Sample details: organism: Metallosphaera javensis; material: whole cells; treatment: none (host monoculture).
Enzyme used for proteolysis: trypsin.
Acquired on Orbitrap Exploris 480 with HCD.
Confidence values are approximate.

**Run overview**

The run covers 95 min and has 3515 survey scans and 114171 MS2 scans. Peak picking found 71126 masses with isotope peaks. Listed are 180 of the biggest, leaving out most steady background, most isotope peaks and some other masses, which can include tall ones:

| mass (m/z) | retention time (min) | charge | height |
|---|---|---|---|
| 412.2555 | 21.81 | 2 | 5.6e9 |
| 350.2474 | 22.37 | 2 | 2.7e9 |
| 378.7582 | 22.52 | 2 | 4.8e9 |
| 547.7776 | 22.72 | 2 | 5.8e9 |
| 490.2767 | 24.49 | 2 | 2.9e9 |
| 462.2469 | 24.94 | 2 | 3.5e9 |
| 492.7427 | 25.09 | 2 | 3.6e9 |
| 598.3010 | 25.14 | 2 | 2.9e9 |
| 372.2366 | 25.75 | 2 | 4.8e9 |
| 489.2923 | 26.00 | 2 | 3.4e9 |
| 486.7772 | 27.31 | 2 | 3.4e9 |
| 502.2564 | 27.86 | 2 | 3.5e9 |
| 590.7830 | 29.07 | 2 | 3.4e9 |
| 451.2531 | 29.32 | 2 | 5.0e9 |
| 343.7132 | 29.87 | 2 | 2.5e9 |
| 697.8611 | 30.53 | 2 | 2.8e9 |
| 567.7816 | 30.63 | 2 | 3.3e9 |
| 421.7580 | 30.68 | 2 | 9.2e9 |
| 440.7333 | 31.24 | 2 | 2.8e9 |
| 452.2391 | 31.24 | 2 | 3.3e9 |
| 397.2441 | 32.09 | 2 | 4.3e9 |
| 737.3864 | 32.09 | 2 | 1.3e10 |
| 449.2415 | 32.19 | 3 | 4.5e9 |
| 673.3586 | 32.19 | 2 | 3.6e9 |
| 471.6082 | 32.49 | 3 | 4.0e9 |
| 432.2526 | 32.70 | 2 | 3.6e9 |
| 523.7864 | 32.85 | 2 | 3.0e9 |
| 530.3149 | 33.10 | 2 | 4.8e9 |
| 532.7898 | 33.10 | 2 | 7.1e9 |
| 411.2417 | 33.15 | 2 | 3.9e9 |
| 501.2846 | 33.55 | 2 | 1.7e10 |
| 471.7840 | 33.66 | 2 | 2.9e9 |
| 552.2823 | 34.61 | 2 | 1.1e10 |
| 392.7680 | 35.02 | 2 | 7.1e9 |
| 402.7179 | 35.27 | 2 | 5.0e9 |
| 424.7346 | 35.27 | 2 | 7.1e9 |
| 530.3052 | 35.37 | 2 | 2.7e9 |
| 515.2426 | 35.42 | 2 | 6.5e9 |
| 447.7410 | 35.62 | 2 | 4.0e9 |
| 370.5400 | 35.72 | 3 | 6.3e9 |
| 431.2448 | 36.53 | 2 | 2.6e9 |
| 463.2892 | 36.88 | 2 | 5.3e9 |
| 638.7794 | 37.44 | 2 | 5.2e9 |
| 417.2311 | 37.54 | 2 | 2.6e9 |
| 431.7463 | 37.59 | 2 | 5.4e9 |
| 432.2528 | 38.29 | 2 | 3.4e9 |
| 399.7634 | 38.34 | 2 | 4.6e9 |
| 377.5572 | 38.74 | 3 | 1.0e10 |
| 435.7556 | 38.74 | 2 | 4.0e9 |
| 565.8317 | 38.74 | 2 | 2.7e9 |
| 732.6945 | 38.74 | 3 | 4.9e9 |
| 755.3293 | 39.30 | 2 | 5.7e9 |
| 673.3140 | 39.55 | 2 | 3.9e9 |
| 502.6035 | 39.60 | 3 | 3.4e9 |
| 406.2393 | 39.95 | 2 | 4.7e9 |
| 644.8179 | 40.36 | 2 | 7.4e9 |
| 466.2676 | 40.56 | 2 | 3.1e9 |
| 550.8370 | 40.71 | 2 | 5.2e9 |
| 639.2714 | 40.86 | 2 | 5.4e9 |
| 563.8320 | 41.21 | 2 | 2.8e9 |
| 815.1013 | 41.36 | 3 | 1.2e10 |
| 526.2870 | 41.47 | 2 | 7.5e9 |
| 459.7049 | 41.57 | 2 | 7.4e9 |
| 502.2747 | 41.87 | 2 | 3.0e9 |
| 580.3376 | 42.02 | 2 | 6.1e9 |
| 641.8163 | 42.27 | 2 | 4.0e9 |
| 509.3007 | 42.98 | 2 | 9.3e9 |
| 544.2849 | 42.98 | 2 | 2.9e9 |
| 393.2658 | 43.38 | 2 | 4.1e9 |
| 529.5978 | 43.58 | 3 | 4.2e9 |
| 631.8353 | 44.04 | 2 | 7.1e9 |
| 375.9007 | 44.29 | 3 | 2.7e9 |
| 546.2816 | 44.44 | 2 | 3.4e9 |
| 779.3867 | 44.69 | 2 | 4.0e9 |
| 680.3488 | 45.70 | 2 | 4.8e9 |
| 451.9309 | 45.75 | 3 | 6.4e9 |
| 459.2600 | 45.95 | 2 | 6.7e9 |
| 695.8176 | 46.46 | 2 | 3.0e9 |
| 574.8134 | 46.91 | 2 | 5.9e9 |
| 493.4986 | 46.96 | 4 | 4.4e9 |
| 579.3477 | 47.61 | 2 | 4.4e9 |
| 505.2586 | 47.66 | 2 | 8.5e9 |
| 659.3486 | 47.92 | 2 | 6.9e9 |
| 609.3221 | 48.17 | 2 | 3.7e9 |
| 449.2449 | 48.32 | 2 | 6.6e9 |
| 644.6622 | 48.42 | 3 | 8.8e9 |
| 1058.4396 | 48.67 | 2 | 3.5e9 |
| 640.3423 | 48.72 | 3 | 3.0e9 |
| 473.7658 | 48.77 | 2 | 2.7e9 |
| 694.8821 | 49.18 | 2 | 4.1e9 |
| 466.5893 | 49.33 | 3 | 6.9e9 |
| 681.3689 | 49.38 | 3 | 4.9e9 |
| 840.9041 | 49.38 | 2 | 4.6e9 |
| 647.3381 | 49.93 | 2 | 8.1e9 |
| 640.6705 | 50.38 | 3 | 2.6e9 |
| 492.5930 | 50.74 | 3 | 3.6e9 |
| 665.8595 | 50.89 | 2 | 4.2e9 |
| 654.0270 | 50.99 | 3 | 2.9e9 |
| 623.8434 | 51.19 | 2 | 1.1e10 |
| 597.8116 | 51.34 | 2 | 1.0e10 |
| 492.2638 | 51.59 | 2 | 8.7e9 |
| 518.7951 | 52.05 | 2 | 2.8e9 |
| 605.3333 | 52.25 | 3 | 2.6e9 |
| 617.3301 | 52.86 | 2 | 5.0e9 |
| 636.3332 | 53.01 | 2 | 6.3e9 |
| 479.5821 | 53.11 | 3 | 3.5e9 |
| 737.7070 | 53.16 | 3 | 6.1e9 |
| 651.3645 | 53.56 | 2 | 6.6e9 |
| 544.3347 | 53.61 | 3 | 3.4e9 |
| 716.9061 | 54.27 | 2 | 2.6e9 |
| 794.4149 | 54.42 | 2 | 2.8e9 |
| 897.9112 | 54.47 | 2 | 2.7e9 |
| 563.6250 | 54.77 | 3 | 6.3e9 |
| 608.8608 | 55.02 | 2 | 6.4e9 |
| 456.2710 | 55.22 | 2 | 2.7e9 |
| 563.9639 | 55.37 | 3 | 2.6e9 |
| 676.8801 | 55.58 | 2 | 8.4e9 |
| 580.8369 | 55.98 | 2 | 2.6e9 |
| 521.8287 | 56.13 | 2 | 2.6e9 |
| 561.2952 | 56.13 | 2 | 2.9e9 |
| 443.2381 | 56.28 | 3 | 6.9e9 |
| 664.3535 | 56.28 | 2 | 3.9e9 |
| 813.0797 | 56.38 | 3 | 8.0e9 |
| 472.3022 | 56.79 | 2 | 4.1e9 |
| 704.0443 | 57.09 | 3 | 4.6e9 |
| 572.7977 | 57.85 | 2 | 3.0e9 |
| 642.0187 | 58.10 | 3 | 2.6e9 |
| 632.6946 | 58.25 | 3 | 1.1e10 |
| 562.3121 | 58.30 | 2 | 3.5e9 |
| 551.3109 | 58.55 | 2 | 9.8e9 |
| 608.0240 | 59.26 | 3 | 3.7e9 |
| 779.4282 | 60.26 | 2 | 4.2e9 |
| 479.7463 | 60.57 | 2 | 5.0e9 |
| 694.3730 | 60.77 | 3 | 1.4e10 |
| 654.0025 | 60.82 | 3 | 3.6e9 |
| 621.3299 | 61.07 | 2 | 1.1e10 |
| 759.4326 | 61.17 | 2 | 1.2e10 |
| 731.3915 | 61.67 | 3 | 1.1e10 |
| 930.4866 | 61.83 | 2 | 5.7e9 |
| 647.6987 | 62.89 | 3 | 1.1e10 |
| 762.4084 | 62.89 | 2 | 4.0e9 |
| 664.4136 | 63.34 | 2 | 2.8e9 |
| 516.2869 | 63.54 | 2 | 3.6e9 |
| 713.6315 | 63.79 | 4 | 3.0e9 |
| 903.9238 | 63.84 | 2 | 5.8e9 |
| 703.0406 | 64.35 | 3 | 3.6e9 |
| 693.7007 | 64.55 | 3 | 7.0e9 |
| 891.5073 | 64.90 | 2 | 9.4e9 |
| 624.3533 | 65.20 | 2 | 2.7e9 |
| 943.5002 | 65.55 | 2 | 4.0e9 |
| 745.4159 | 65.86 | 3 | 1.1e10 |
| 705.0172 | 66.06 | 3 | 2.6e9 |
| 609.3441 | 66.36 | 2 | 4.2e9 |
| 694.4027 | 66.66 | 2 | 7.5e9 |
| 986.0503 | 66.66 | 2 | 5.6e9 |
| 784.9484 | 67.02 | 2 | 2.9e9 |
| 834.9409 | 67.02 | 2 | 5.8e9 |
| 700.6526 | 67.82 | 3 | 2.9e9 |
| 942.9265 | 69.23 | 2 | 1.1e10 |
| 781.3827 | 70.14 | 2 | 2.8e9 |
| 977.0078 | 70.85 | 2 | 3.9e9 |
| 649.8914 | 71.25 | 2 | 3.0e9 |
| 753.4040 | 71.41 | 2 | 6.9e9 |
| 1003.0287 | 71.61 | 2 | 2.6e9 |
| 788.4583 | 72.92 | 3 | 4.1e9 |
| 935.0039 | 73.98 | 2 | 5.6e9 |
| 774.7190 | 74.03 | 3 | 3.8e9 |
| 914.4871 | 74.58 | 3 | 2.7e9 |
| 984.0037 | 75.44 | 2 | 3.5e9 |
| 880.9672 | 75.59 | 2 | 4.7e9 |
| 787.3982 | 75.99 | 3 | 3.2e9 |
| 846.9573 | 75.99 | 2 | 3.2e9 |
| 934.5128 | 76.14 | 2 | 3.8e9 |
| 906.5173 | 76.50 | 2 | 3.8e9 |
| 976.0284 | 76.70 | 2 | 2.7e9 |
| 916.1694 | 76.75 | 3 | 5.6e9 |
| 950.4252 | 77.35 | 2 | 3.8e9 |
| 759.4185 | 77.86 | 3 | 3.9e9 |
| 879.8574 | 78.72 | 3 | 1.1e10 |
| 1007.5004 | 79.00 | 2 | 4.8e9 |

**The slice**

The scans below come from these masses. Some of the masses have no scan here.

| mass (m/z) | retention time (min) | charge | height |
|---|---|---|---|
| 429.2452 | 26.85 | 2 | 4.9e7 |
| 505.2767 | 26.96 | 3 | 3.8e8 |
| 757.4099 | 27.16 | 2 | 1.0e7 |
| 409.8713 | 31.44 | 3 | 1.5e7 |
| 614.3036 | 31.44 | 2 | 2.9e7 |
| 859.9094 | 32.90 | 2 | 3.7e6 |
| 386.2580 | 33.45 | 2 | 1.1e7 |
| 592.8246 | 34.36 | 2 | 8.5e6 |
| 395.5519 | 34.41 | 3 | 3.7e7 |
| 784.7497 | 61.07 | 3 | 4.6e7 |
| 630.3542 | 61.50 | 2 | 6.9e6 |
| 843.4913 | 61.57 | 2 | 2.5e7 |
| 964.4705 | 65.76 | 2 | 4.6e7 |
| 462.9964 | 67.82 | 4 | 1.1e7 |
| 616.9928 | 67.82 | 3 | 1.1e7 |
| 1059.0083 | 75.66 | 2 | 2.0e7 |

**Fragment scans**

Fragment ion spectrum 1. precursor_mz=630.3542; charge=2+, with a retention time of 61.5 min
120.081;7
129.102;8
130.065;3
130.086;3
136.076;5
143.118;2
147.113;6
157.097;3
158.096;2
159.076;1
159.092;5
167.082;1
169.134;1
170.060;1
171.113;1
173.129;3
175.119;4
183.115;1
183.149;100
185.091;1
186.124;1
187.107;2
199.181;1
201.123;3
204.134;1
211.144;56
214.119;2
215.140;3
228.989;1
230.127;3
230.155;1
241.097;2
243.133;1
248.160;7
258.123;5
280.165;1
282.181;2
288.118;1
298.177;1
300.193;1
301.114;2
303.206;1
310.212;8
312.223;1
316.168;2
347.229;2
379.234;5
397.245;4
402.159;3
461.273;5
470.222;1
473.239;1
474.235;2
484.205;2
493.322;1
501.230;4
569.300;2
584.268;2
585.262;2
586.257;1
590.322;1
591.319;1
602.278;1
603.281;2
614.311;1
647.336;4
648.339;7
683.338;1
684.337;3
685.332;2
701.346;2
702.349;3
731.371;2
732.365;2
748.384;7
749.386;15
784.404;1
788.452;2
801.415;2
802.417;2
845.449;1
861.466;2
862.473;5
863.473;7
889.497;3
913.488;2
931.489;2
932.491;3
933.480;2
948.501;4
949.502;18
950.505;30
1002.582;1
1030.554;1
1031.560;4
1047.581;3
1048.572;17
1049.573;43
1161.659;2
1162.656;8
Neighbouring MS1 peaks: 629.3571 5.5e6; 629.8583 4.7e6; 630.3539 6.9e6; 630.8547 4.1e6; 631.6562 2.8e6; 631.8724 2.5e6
Rank 1: WAITAVDSIVGK
ID confidence: fairly high, 90%
Competing matches: none close
Matched peaks:
129.10: y_1-H2O
147.11: y_1
159.09: immonium W
258.12: b_2
130.09: y_1-NH3
230.13: a_2
889.50: y_9
187.11: y_2-NH3
788.45: y_8
1002.58: y_10
204.13: y_2
303.21: y_3
186.12: y_2-H2O

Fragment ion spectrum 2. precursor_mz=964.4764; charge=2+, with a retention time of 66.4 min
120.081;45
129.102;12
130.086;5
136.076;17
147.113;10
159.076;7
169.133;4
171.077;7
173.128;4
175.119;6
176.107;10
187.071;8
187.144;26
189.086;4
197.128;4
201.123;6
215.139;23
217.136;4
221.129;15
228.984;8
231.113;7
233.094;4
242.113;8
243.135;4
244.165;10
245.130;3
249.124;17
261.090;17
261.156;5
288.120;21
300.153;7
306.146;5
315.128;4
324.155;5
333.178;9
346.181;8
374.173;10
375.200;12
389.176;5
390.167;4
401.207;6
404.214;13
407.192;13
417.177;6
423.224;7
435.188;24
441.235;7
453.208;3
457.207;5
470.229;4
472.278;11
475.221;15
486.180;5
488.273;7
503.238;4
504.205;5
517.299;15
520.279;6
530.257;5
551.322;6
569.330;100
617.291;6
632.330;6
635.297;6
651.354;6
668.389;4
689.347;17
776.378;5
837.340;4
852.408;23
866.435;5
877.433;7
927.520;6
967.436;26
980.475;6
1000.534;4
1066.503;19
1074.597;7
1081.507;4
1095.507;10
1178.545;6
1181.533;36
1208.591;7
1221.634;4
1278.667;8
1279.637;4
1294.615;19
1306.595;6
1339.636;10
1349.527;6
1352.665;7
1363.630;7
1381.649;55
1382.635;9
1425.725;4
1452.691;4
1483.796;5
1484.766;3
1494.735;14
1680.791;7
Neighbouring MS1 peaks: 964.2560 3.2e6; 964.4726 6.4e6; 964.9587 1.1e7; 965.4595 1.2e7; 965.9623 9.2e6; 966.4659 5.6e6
Rank 1: TSAENFGFFSATVPPEVK
ID confidence: high, 99%
Competing matches: none close
Matched peaks:
569.33: y_5
120.08: immonium F
288.12: SAE internal
407.19: FSAT internal
129.10: y_1-H2O
472.28: y_4
147.11: y_1
1278.67: y_12
242.11: b_3-H2O
1074.60: y_10
423.22: VPPE internal
171.08: b_2-H2O
551.32: y_5-H2O
927.52: y_9
324.16: PPE internal
130.09: y_1-NH3
486.18: b_5-NH3
306.15: FSA internal
1221.63: y_11
1425.73: y_13
668.39: y_6
189.09: b_2
315.13: AEN internal
837.34: b_8-NH3
Likely co-fragmented peptide: TIMEIMIDNSQYINNK (2+), giving b_2 215.14, y_2 261.16, b_3 346.18, y_3 375.20, b_4 475.22, y_7 866.44, y_8 980.48, y_9 1095.51, y_10 1208.59, y_11 1339.64

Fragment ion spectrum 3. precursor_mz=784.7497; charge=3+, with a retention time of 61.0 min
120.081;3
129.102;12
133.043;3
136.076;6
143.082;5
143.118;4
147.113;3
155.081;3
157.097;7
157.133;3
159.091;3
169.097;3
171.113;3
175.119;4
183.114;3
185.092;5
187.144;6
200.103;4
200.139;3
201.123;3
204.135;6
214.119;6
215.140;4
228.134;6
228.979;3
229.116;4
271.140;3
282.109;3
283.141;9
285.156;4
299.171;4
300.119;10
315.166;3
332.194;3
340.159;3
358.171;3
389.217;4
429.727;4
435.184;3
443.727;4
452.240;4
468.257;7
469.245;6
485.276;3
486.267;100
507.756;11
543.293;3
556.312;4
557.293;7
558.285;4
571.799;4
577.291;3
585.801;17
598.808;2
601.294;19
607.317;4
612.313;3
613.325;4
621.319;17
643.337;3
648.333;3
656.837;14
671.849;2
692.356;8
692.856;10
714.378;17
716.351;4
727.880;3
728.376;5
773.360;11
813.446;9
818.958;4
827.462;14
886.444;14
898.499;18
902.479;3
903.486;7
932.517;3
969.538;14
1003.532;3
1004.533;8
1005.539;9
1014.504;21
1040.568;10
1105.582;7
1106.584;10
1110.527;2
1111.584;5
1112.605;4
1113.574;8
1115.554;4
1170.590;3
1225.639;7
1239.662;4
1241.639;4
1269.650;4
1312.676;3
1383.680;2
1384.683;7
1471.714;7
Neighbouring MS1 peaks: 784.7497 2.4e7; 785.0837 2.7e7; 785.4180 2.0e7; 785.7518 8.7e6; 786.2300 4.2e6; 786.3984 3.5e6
Rank 1: KGIGEAC(+57.02)GLQVGAAAAAILDPGQGK
ID confidence: high, 99%
Competing matches: none close
Matched peaks:
486.27: y_5
1014.50: b_10
601.29: y_6
898.50: y_9
585.80: b_12 2+
621.32: b_13 2+
714.38: y_7
827.46: y_8
969.54: y_10
886.44: b_9
656.84: b_14 2+
129.10: y_1-H2O
507.76: b_10 2+
773.36: b_8
1040.57: y_11
692.86: b_15 2+ isotope
283.14: PGQ internal
1113.57: b_11
692.36: b_15 2+
557.29: b_11 2+
157.10: VG internal
228.13: QV internal
204.14: y_2
469.25: y_5-NH3
214.12: AAA internal
143.08: AA internal
1241.64: b_13
229.12: LD internal
285.16: QVG internal
389.22: y_4
143.12: GI-CO internal
299.17: GLQ internal
1239.66: y_14
818.96: y_18 2+
556.31: b_6
443.73: b_9 2+
200.10: GAA internal
171.11: GI internal
1170.59: b_12
332.19: y_3
485.28: b_5
147.11: y_1
271.14: GAAA internal
577.29: b_12-NH3 2+
201.12: LD-CO internal
169.10: b_2-NH3
612.31: b_13-H2O 2+
727.88: b_16 2+
133.04: immonium C(cam)
648.33: b_14-NH3 2+
200.14: QV-CO internal
1312.68: b_14
155.08: PG internal
315.17: y_3-NH3

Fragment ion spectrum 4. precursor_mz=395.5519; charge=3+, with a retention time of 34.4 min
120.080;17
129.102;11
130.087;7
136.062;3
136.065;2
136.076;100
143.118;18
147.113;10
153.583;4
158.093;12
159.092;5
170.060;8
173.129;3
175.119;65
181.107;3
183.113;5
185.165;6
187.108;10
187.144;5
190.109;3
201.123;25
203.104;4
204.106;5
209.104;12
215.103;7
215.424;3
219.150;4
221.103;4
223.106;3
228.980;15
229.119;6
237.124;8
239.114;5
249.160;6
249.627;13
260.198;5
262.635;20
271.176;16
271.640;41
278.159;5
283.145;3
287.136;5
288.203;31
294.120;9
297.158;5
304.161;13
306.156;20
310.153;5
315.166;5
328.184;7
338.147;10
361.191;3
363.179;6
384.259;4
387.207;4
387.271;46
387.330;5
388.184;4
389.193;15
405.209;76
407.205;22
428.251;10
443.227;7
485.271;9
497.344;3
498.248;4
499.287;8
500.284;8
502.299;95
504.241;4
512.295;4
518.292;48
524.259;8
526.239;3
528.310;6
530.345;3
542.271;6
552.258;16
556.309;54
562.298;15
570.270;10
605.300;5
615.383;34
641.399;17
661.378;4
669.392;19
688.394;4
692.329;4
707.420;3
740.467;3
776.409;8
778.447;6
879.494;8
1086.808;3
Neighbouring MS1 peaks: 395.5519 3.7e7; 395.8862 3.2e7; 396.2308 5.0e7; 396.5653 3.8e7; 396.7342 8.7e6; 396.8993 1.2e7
Rank 1: PAHTYLDVIR
ID confidence: high, 99%
Competing matches: none close
Matched peaks:
136.08: immonium Y
502.30: y_4
175.12: y_1
387.27: y_3
615.38: y_5
288.20: y_2
201.12: LD-CO internal
407.21: b_4
306.16: b_3
552.26: b_5-H2O
271.18: y_2-NH3
389.19: b_4-H2O
209.10: AH internal
158.09: y_1-NH3
187.11: DV-CO internal
570.27: b_5
485.27: y_4-NH3
879.49: y_7
215.10: DV internal
328.18: LDV internal
542.27: a_5
229.12: LD internal
778.45: y_6
239.11: HT internal
204.11: b_4 2+
310.15: AHT internal
278.16: a_3
153.58: b_3 2+
221.10: HT-H2O internal
181.11: AH-CO internal

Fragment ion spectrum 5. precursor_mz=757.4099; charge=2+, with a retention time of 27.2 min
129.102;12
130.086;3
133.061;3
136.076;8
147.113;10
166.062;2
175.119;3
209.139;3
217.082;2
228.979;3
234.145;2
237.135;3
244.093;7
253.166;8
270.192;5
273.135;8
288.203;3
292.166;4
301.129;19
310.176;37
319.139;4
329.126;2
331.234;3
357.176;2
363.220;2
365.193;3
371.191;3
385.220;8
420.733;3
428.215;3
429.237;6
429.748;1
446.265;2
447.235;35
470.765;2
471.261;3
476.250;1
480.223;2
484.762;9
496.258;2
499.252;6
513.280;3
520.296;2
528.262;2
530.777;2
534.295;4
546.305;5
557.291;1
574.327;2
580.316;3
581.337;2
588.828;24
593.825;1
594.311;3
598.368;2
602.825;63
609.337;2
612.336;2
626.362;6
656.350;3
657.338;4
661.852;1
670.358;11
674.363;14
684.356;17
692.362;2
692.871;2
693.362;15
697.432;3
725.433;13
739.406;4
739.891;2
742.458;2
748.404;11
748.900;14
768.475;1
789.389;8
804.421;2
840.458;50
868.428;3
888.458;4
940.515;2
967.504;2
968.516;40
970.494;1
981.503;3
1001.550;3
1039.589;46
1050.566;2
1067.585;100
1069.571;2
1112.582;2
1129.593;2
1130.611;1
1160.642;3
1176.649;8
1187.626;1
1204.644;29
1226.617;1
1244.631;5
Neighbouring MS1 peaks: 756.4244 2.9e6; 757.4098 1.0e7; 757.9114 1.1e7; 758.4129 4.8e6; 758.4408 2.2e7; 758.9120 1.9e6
Rank 1: LRDQLVDQVHYK
ID confidence: high, 99%
Competing matches: none close
Matched peaks:
1067.59: b_9
602.83: b_10 2+
840.46: b_7
1039.59: a_9
968.52: b_8
310.18: y_2
447.24: y_3
1204.64: b_10
301.13: HY internal
684.36: b_11 2+
748.90: precursor-NH3 2+
674.36: y_5
725.43: b_6
129.10: y_1-H2O
748.40: precursor-H2O 2+
147.11: y_1
484.76: b_8 2+
789.39: y_6
1176.65: a_10
273.14: HY-CO internal
385.22: b_3
253.17: b_2-NH3
136.08: immonium Y
244.09: DQ internal
626.36: b_5
1244.63: y_10
546.31: y_4
270.19: b_2
534.30: b_9 2+
888.46: y_7
292.17: y_2-H2O
657.34: y_5-NH3
513.28: b_4
365.19: QVH internal
697.43: a_6
420.73: b_7 2+
1001.55: y_8
237.14: VH internal
209.14: VH-CO internal
130.09: y_1-NH3
594.31: b_10-NH3 2+
940.52: a_8
1129.59: y_9
1050.57: b_9-NH3
598.37: a_5
609.34: b_5-NH3
363.22: b_6 2+
480.22: DQVH internal
1112.58: y_9-NH3
357.18: DQL internal
593.83: b_10-H2O 2+
476.25: b_8-NH3 2+
1187.63: b_10-NH3
1226.62: y_10-H2O

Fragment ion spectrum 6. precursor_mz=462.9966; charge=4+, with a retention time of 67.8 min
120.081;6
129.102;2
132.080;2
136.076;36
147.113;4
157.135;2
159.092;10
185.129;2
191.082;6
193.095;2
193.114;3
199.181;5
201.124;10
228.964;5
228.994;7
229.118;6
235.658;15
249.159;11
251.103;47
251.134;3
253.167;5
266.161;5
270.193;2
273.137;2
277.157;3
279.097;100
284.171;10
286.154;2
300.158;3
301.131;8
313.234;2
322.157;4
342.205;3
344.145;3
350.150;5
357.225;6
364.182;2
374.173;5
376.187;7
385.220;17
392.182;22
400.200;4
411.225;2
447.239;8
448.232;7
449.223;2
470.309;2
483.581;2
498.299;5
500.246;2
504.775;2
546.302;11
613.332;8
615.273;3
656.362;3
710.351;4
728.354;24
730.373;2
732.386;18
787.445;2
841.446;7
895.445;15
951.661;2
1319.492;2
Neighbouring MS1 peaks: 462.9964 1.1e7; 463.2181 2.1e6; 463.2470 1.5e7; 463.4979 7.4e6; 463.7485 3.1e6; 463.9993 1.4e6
Rank 1: IRDIDDLIYWVYHK
ID confidence: high, 99%
Competing matches: none close
Matched peaks:
136.08: immonium Y
728.35: b_6
732.39: y_5
385.22: b_3
895.45: y_6
546.30: y_4
284.17: y_2
159.09: immonium W
447.24: y_3
613.33: b_5
841.45: b_7
448.23: y_6 2+
357.23: a_3
498.30: b_4
253.17: b_2-NH3
266.16: y_2-H2O
147.11: y_1
710.35: b_6-H2O
400.20: VYH internal
344.15: DID internal
193.11: b_3 2+
342.21: DLI internal
129.10: y_1-H2O
470.31: a_4
500.25: RDID internal
504.78: y_7 2+
270.19: b_2
449.22: YWV internal

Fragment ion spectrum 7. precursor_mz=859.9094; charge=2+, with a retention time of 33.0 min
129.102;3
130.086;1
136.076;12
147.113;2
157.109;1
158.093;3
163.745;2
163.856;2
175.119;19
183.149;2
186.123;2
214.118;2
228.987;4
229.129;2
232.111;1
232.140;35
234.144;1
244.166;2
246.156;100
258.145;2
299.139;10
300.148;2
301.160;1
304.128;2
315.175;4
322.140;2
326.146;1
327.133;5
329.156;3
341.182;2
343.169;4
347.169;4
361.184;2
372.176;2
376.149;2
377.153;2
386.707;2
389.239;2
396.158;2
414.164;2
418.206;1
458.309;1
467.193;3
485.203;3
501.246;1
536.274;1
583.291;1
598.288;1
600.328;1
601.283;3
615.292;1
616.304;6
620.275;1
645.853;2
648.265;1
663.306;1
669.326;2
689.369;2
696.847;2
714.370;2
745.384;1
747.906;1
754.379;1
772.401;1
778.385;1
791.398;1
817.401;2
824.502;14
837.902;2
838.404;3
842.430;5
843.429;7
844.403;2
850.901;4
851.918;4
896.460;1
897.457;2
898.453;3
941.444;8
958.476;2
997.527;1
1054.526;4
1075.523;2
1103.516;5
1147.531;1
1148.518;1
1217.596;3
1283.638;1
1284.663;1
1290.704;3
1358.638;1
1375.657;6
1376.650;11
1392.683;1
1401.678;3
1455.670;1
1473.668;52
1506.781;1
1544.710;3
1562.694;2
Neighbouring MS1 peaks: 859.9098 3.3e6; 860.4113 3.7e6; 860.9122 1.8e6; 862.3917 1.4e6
Rank 1: YYSAYLGERPTGN(+0.98)AR
ID confidence: high, 99%
Competing matches: none close
Matched peaks:
246.16: y_2
1473.67: b_13
175.12: y_1
136.08: immonium Y
299.14: a_2
941.44: y_9-NH3
616.30: y_6
1375.66: y_13-NH3
1103.52: b_9
327.13: b_2
850.90: precursor-H2O 2+
1054.53: y_10-NH3
158.09: y_1-NH3
1544.71: b_14
485.20: b_4
1217.60: y_11-NH3
467.19: b_4-H2O
229.13: y_2-NH3
414.16: b_3
386.71: y_7 2+
322.14: YSA internal
396.16: b_3-H2O
696.85: y_13 2+
361.18: y_3
1075.52: a_9
304.13: YSA-H2O internal
958.48: y_9
620.28: a_5
1358.64: b_12
1392.68: y_13
772.40: y_7
536.27: y_10 2+
501.25: y_5-H2O
418.21: y_4
1455.67: b_13-H2O
157.11: y_1-H2O
778.39: y_14 2+
598.29: y_6-H2O
648.27: b_5

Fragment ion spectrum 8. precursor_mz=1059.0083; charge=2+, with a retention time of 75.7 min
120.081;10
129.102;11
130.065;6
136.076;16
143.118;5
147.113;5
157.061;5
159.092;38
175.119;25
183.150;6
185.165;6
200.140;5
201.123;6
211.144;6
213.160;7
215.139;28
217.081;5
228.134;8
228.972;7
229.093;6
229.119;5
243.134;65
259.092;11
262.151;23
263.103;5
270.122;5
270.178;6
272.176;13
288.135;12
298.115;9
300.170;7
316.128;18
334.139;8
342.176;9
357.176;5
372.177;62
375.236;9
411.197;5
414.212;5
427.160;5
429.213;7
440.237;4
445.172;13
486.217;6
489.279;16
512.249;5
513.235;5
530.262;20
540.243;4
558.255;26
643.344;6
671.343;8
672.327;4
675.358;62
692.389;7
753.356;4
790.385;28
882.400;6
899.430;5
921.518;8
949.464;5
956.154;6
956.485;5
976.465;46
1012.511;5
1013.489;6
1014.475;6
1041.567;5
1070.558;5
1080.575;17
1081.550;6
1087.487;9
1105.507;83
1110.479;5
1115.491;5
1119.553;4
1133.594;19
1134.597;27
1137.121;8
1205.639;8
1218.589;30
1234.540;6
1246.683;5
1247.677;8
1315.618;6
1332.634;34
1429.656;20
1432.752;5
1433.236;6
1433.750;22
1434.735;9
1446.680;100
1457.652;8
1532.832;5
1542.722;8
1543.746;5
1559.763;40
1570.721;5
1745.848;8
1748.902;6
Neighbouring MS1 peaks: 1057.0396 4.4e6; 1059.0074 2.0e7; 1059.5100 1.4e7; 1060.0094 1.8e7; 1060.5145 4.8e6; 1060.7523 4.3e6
Rank 1: LEEWINNIEWDWNISR
ID confidence: high, 99%
Competing matches: none close
Matched peaks:
1446.68: y_11
1105.51: y_8
243.13: b_2
675.36: y_5
372.18: b_3
976.47: y_7
1559.76: y_12
159.09: immonium W
1332.63: y_10
1218.59: y_9
215.14: a_2
790.39: y_6
558.26: b_4
175.12: y_1
262.15: y_2
1429.66: y_11-NH3
530.26: a_4
316.13: EW internal
489.28: y_4
445.17: EEW internal
272.18: WI-CO internal
288.14: EW-CO internal
259.09: EE internal
342.18: INN internal
375.24: y_3
1087.49: y_8-H2O
228.13: IN internal
671.34: b_5
1542.72: y_12-NH3
1745.85: y_13
429.21: EWI internal
300.17: WI internal
643.34: a_5
229.09: NN internal
882.40: b_7-NH3
1315.62: y_10-NH3
201.12: IS internal
427.16: EEW-H2O internal
357.18: NIE internal
200.14: IN-CO internal
1012.51: b_8
899.43: b_7
414.21: WIN internal
540.24: b_4-H2O
Likely co-fragmented peptide: VLGVNTVWLPDGSVQYVIR (2+), giving b_2 213.16, y_8 921.52, y_10 1133.59, y_11 1246.68, y_12 1432.75

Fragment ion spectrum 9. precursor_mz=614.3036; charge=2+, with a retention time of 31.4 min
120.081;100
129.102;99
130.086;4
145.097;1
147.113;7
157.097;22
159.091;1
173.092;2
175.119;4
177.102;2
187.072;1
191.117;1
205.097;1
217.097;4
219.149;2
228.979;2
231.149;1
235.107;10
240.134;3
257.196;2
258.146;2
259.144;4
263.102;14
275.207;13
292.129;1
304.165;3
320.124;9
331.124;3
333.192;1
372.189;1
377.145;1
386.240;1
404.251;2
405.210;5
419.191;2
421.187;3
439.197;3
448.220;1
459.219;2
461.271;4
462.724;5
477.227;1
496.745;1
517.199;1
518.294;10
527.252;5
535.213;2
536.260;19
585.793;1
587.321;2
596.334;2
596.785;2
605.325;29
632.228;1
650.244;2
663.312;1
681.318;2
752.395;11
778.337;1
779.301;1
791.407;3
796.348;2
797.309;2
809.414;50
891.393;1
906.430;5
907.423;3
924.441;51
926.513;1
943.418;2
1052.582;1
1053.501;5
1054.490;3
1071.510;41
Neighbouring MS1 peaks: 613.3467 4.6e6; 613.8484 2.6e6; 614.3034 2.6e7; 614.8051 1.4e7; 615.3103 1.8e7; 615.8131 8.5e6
Rank 1: GVFDGFSGGEKK
ID confidence: high, 99%
Competing matches: none close
Matched peaks:
120.08: immonium F
129.10: a_2
924.44: y_9
809.41: y_8
1071.51: y_10
605.33: y_6
157.10: b_2
536.26: y_10 2+
263.10: FD internal
275.21: y_2
752.40: y_7
518.29: y_5
235.11: FS internal
320.12: FDG internal
147.11: y_1
405.21: y_8 2+
1053.50: y_10-H2O
462.72: y_9 2+
906.43: y_9-H2O
527.25: y_10-H2O 2+
217.10: FS-H2O internal
130.09: y_1-NH3
461.27: y_4
304.17: b_3
331.12: SGGE internal
240.13: EK-H2O internal
907.42: y_9-NH3
1054.49: y_10-NH3
791.41: y_8-H2O
177.10: GF-CO internal
419.19: b_4
404.25: y_3
258.15: EK internal
257.20: y_2-H2O
386.24: y_3-H2O
585.79: y_11 2+
292.13: GFS internal
187.07: GE internal
372.19: GGEK internal
205.10: GF internal

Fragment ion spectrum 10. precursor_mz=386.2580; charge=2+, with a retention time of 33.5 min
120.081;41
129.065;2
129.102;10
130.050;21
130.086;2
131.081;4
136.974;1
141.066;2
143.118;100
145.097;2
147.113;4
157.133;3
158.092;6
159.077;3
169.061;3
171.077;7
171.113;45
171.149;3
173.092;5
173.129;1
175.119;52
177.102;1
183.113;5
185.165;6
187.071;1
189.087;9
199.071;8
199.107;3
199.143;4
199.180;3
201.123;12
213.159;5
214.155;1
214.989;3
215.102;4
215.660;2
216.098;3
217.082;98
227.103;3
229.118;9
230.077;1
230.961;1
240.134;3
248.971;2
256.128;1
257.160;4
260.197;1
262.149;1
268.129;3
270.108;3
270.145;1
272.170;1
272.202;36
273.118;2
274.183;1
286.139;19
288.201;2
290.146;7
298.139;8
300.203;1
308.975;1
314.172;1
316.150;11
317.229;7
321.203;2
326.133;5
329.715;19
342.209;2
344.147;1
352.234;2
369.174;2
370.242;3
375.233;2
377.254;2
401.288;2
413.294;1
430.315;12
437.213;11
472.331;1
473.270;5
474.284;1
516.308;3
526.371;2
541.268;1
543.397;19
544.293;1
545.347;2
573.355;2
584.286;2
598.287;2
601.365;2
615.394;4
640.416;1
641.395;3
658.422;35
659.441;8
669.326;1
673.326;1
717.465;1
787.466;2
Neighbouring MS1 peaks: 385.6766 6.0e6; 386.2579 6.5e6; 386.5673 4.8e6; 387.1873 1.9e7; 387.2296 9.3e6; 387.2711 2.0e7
Rank 1: not identified

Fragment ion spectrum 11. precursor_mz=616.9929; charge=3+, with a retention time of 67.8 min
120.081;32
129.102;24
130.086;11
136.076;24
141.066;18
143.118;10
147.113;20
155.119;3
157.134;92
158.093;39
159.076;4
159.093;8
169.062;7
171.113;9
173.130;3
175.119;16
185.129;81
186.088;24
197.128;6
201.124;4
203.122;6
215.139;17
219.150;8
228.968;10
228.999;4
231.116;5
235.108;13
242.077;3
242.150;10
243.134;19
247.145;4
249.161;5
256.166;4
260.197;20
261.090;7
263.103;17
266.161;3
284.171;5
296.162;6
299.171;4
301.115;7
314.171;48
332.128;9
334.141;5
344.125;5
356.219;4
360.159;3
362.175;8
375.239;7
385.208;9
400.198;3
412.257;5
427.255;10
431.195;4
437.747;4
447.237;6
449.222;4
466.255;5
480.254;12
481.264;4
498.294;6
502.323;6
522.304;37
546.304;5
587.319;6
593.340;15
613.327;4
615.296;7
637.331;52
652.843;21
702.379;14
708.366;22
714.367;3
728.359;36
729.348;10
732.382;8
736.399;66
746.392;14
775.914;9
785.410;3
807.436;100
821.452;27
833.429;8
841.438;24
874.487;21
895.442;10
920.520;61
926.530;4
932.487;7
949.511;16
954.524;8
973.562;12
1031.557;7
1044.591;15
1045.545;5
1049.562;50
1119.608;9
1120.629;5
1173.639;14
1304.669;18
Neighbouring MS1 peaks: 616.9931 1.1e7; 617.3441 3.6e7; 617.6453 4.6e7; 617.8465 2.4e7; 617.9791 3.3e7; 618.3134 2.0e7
The same neutral mass as scan 6, at another charge and at about the same time. Shared peaks include scan 6's b_6, b_7, y_1, y_2, y_3, y_4, y_5 and y_6.
Rank 1: IRDIDDLIYWVYHK
ID confidence: fairly high, 90%
Competing matches: none close
Matched peaks:
728.36: b_6
129.10: y_1-H2O
841.44: b_7
136.08: immonium Y
147.11: y_1
130.09: y_1-NH3
895.44: y_6
954.52: b_8
732.38: y_5
159.09: immonium W
447.24: y_3
498.29: b_4
284.17: y_2
546.30: y_4
613.33: b_5
926.53: a_8
266.16: y_2-H2O
Likely co-fragmented peptide: ALELAVDFSLR (2+), giving y_1 175.12, b_2 185.13, b_3 314.17, b_4 427.26, y_4 522.30, y_5 637.33, y_6 736.40, y_7 807.44, y_8 920.52, y_9 1049.56

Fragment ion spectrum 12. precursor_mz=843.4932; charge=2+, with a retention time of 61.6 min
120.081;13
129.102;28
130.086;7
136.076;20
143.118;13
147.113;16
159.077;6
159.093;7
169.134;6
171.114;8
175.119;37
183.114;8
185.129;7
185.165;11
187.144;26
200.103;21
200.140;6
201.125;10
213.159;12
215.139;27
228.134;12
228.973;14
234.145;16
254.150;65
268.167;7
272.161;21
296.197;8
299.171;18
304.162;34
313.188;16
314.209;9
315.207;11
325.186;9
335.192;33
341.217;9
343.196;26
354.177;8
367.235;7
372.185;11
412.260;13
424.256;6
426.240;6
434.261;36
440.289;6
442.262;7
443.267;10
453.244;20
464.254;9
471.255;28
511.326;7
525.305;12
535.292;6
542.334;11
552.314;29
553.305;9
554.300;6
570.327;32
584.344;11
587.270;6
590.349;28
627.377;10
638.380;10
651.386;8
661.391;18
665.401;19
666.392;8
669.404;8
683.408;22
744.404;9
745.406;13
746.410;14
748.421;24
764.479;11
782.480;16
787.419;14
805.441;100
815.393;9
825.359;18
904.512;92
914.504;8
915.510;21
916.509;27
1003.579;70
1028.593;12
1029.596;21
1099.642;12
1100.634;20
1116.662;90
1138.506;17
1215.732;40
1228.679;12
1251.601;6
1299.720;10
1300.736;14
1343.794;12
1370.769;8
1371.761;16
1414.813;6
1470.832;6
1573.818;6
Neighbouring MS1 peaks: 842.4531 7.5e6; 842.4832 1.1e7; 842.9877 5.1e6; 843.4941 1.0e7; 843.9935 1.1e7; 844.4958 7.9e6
Rank 1: GTIAQVLVVGSAGVVTSK
ID confidence: high, 99%
Competing matches: none close
Matched peaks:
805.44: y_9
904.51: y_10
1116.66: y_12
1003.58: y_11
254.15: b_3-H2O
1215.73: y_13
434.26: y_4
335.19: y_3
570.33: b_6
552.31: b_6-H2O
129.10: y_1-H2O
471.26: b_5
590.35: y_6
215.14: TI internal
187.14: TI-CO internal
343.20: b_4
748.42: y_8
683.41: b_7
200.10: AQ internal
272.16: b_3
453.24: b_5-H2O
665.40: b_7-H2O
299.17: AQV internal
661.39: y_7
782.48: b_8
313.19: IAQ internal
147.11: y_1
234.15: y_2
228.13: QV internal
213.16: VL internal
1343.79: y_14
1099.64: y_12-NH3
185.17: VL-CO internal
542.33: a_6
201.13: VT internal
553.31: b_6-NH3
341.22: QVL internal
325.19: b_4-H2O
183.11: VT-H2O internal
130.09: y_1-NH3
185.13: IA internal
200.14: QV-CO internal
440.29: QVLV internal
159.08: b_2

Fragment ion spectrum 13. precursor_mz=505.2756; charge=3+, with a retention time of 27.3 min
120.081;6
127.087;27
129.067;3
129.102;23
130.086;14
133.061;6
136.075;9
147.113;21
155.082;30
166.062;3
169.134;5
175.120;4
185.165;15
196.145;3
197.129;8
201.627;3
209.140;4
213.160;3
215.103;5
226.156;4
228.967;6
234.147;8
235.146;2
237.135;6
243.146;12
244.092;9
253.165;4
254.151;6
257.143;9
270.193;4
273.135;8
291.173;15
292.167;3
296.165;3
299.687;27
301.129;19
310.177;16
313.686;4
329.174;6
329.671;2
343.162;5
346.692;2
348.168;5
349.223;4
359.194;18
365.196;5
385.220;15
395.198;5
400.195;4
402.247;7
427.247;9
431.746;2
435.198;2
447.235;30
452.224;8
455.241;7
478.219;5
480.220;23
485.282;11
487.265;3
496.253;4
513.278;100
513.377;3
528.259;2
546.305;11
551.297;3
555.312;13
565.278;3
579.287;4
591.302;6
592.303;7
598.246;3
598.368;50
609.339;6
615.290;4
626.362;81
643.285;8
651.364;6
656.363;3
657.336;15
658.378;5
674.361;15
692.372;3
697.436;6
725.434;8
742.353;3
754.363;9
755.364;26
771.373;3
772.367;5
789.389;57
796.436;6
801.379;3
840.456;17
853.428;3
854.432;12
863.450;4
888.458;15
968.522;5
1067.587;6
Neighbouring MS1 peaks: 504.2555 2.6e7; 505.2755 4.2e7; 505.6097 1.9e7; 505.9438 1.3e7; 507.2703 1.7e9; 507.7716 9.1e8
Same neutral mass as scan 5, in a different charge state and at about the same time. Recurring here: that scan's b_9, y_1, y_2, y_3, y_4, y_5, y_6 and y_7.
Rank 1: LRDQLVDQVHYK
ID confidence: high, 99%
Competing matches: none close
Matched peaks:
513.28: b_4
626.36: b_5
789.39: y_6
598.37: a_5
447.24: y_3
127.09: b_2-NH3 2+
129.10: y_1-H2O
480.22: DQVH internal
147.11: y_1
301.13: HY internal
840.46: b_7
310.18: y_2
385.22: b_3
888.46: y_7
674.36: y_5
185.17: LV-CO internal
657.34: y_5-NH3
130.09: y_1-NH3
546.31: y_4
485.28: a_4
136.08: immonium Y
257.14: b_4 2+
244.09: DQ internal
273.14: HY-CO internal
725.43: b_6
1067.59: b_9
237.14: VH internal
329.17: y_5-NH3 2+
697.44: a_6
609.34: b_5-NH3
365.20: QVH internal
343.16: VDQ internal
395.20: y_6 2+
772.37: y_6-NH3
215.10: VD internal
968.52: b_8
496.25: b_4-NH3
253.17: b_2-NH3
400.20: RDQ internal
313.69: b_5 2+
270.19: b_2
209.14: VH-CO internal
213.16: LV internal
292.17: y_2-H2O
771.37: y_6-H2O
528.26: QVHY internal

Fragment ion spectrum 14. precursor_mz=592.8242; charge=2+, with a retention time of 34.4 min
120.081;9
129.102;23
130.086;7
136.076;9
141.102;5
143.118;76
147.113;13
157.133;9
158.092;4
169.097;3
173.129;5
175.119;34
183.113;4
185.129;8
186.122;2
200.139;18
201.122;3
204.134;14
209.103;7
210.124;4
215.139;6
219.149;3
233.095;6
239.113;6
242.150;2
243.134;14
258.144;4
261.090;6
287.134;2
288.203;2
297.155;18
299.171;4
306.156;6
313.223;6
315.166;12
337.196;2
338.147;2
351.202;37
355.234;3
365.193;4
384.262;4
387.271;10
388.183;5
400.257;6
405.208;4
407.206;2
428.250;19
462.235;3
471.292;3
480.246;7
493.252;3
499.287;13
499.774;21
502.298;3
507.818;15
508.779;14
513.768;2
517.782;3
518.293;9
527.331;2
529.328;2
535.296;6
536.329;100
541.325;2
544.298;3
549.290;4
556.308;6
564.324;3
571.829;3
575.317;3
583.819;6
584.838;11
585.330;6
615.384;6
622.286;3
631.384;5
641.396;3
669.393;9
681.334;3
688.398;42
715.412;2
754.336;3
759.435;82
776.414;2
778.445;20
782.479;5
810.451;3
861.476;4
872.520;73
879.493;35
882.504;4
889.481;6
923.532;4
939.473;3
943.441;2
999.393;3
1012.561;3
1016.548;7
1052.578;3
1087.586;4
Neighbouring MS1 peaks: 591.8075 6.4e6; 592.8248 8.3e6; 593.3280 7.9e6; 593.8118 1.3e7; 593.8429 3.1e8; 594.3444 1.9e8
The same neutral mass as scan 4, in a different charge state and at about the same time. Shared peaks include scan 4's b_4, y_1, y_2, y_3, y_4, y_5, y_6 and y_7.
Rank 1: PAHTYLDVIR
ID confidence: high, 99%
Competing matches: none close
Matched peaks:
879.49: y_7
175.12: y_1
499.77: y_8-H2O 2+
778.45: y_6
508.78: y_8 2+
387.27: y_3
136.08: immonium Y
1016.55: y_8
535.30: y_9-H2O 2+
615.38: y_5
583.82: precursor-H2O 2+
306.16: b_3
141.10: a_2
158.09: y_1-NH3
861.48: y_7-H2O
1087.59: y_9
544.30: y_9 2+
169.10: b_2
502.30: y_4
407.21: b_4
288.20: y_2

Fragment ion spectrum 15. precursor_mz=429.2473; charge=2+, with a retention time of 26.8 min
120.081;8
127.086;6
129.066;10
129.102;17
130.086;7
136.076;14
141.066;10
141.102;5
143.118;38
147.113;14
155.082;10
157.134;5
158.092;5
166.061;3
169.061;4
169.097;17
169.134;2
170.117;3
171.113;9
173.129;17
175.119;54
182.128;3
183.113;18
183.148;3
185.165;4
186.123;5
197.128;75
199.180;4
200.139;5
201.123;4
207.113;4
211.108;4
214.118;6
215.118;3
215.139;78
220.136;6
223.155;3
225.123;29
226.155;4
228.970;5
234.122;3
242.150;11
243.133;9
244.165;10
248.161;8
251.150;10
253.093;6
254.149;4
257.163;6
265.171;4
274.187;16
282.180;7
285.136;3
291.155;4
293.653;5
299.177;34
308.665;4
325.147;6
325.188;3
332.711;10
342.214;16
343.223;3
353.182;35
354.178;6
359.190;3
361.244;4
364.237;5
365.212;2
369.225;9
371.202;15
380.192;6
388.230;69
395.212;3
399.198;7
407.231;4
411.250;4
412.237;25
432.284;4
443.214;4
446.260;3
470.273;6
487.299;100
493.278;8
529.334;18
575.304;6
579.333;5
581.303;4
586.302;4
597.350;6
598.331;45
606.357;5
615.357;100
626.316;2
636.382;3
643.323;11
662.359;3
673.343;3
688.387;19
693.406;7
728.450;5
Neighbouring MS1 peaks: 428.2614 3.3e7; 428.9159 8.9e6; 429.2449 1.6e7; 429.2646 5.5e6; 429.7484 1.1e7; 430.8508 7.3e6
Rank 1: ELQVNVR
ID confidence: high, 98%
Competing matches: none close
Matched peaks:
615.36: y_5
487.30: y_4
215.14: a_2
388.23: y_3
175.12: y_1
598.33: y_5-NH3
353.18: b_3-H2O
225.12: b_2-H2O
274.19: y_2
371.20: y_3-NH3
242.15: LQ internal
243.13: b_2
214.12: VN internal
470.27: y_4-NH3
257.16: y_2-NH3
158.09: y_1-NH3
186.12: VN-CO internal

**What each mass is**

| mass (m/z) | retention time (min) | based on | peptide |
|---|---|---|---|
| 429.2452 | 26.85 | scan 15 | ELQVNVR |
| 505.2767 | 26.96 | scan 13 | LRDQLVDQVHYK |
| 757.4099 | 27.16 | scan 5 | LRDQLVDQVHYK |
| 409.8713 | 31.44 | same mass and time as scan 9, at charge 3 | GVFDGFSGGEKK |
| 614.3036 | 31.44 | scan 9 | GVFDGFSGGEKK |
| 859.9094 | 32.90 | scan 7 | YYSAYLGERPTGN(+0.98)AR |
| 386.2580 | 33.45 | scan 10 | unlabelled |
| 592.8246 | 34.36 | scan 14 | PAHTYLDVIR |
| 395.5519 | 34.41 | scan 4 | PAHTYLDVIR |
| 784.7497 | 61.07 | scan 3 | KGIGEAC(+57.02)GLQVGAAAAAILDPGQGK |
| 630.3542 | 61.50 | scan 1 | WAITAVDSIVGK |
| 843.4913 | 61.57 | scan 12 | GTIAQVLVVGSAGVVTSK |
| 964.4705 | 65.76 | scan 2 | TSAENFGFFSATVPPEVK |
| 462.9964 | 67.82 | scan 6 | IRDIDDLIYWVYHK |
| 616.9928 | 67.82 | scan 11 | IRDIDDLIYWVYHK |
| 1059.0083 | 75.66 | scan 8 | LEEWINNIEWDWNISR |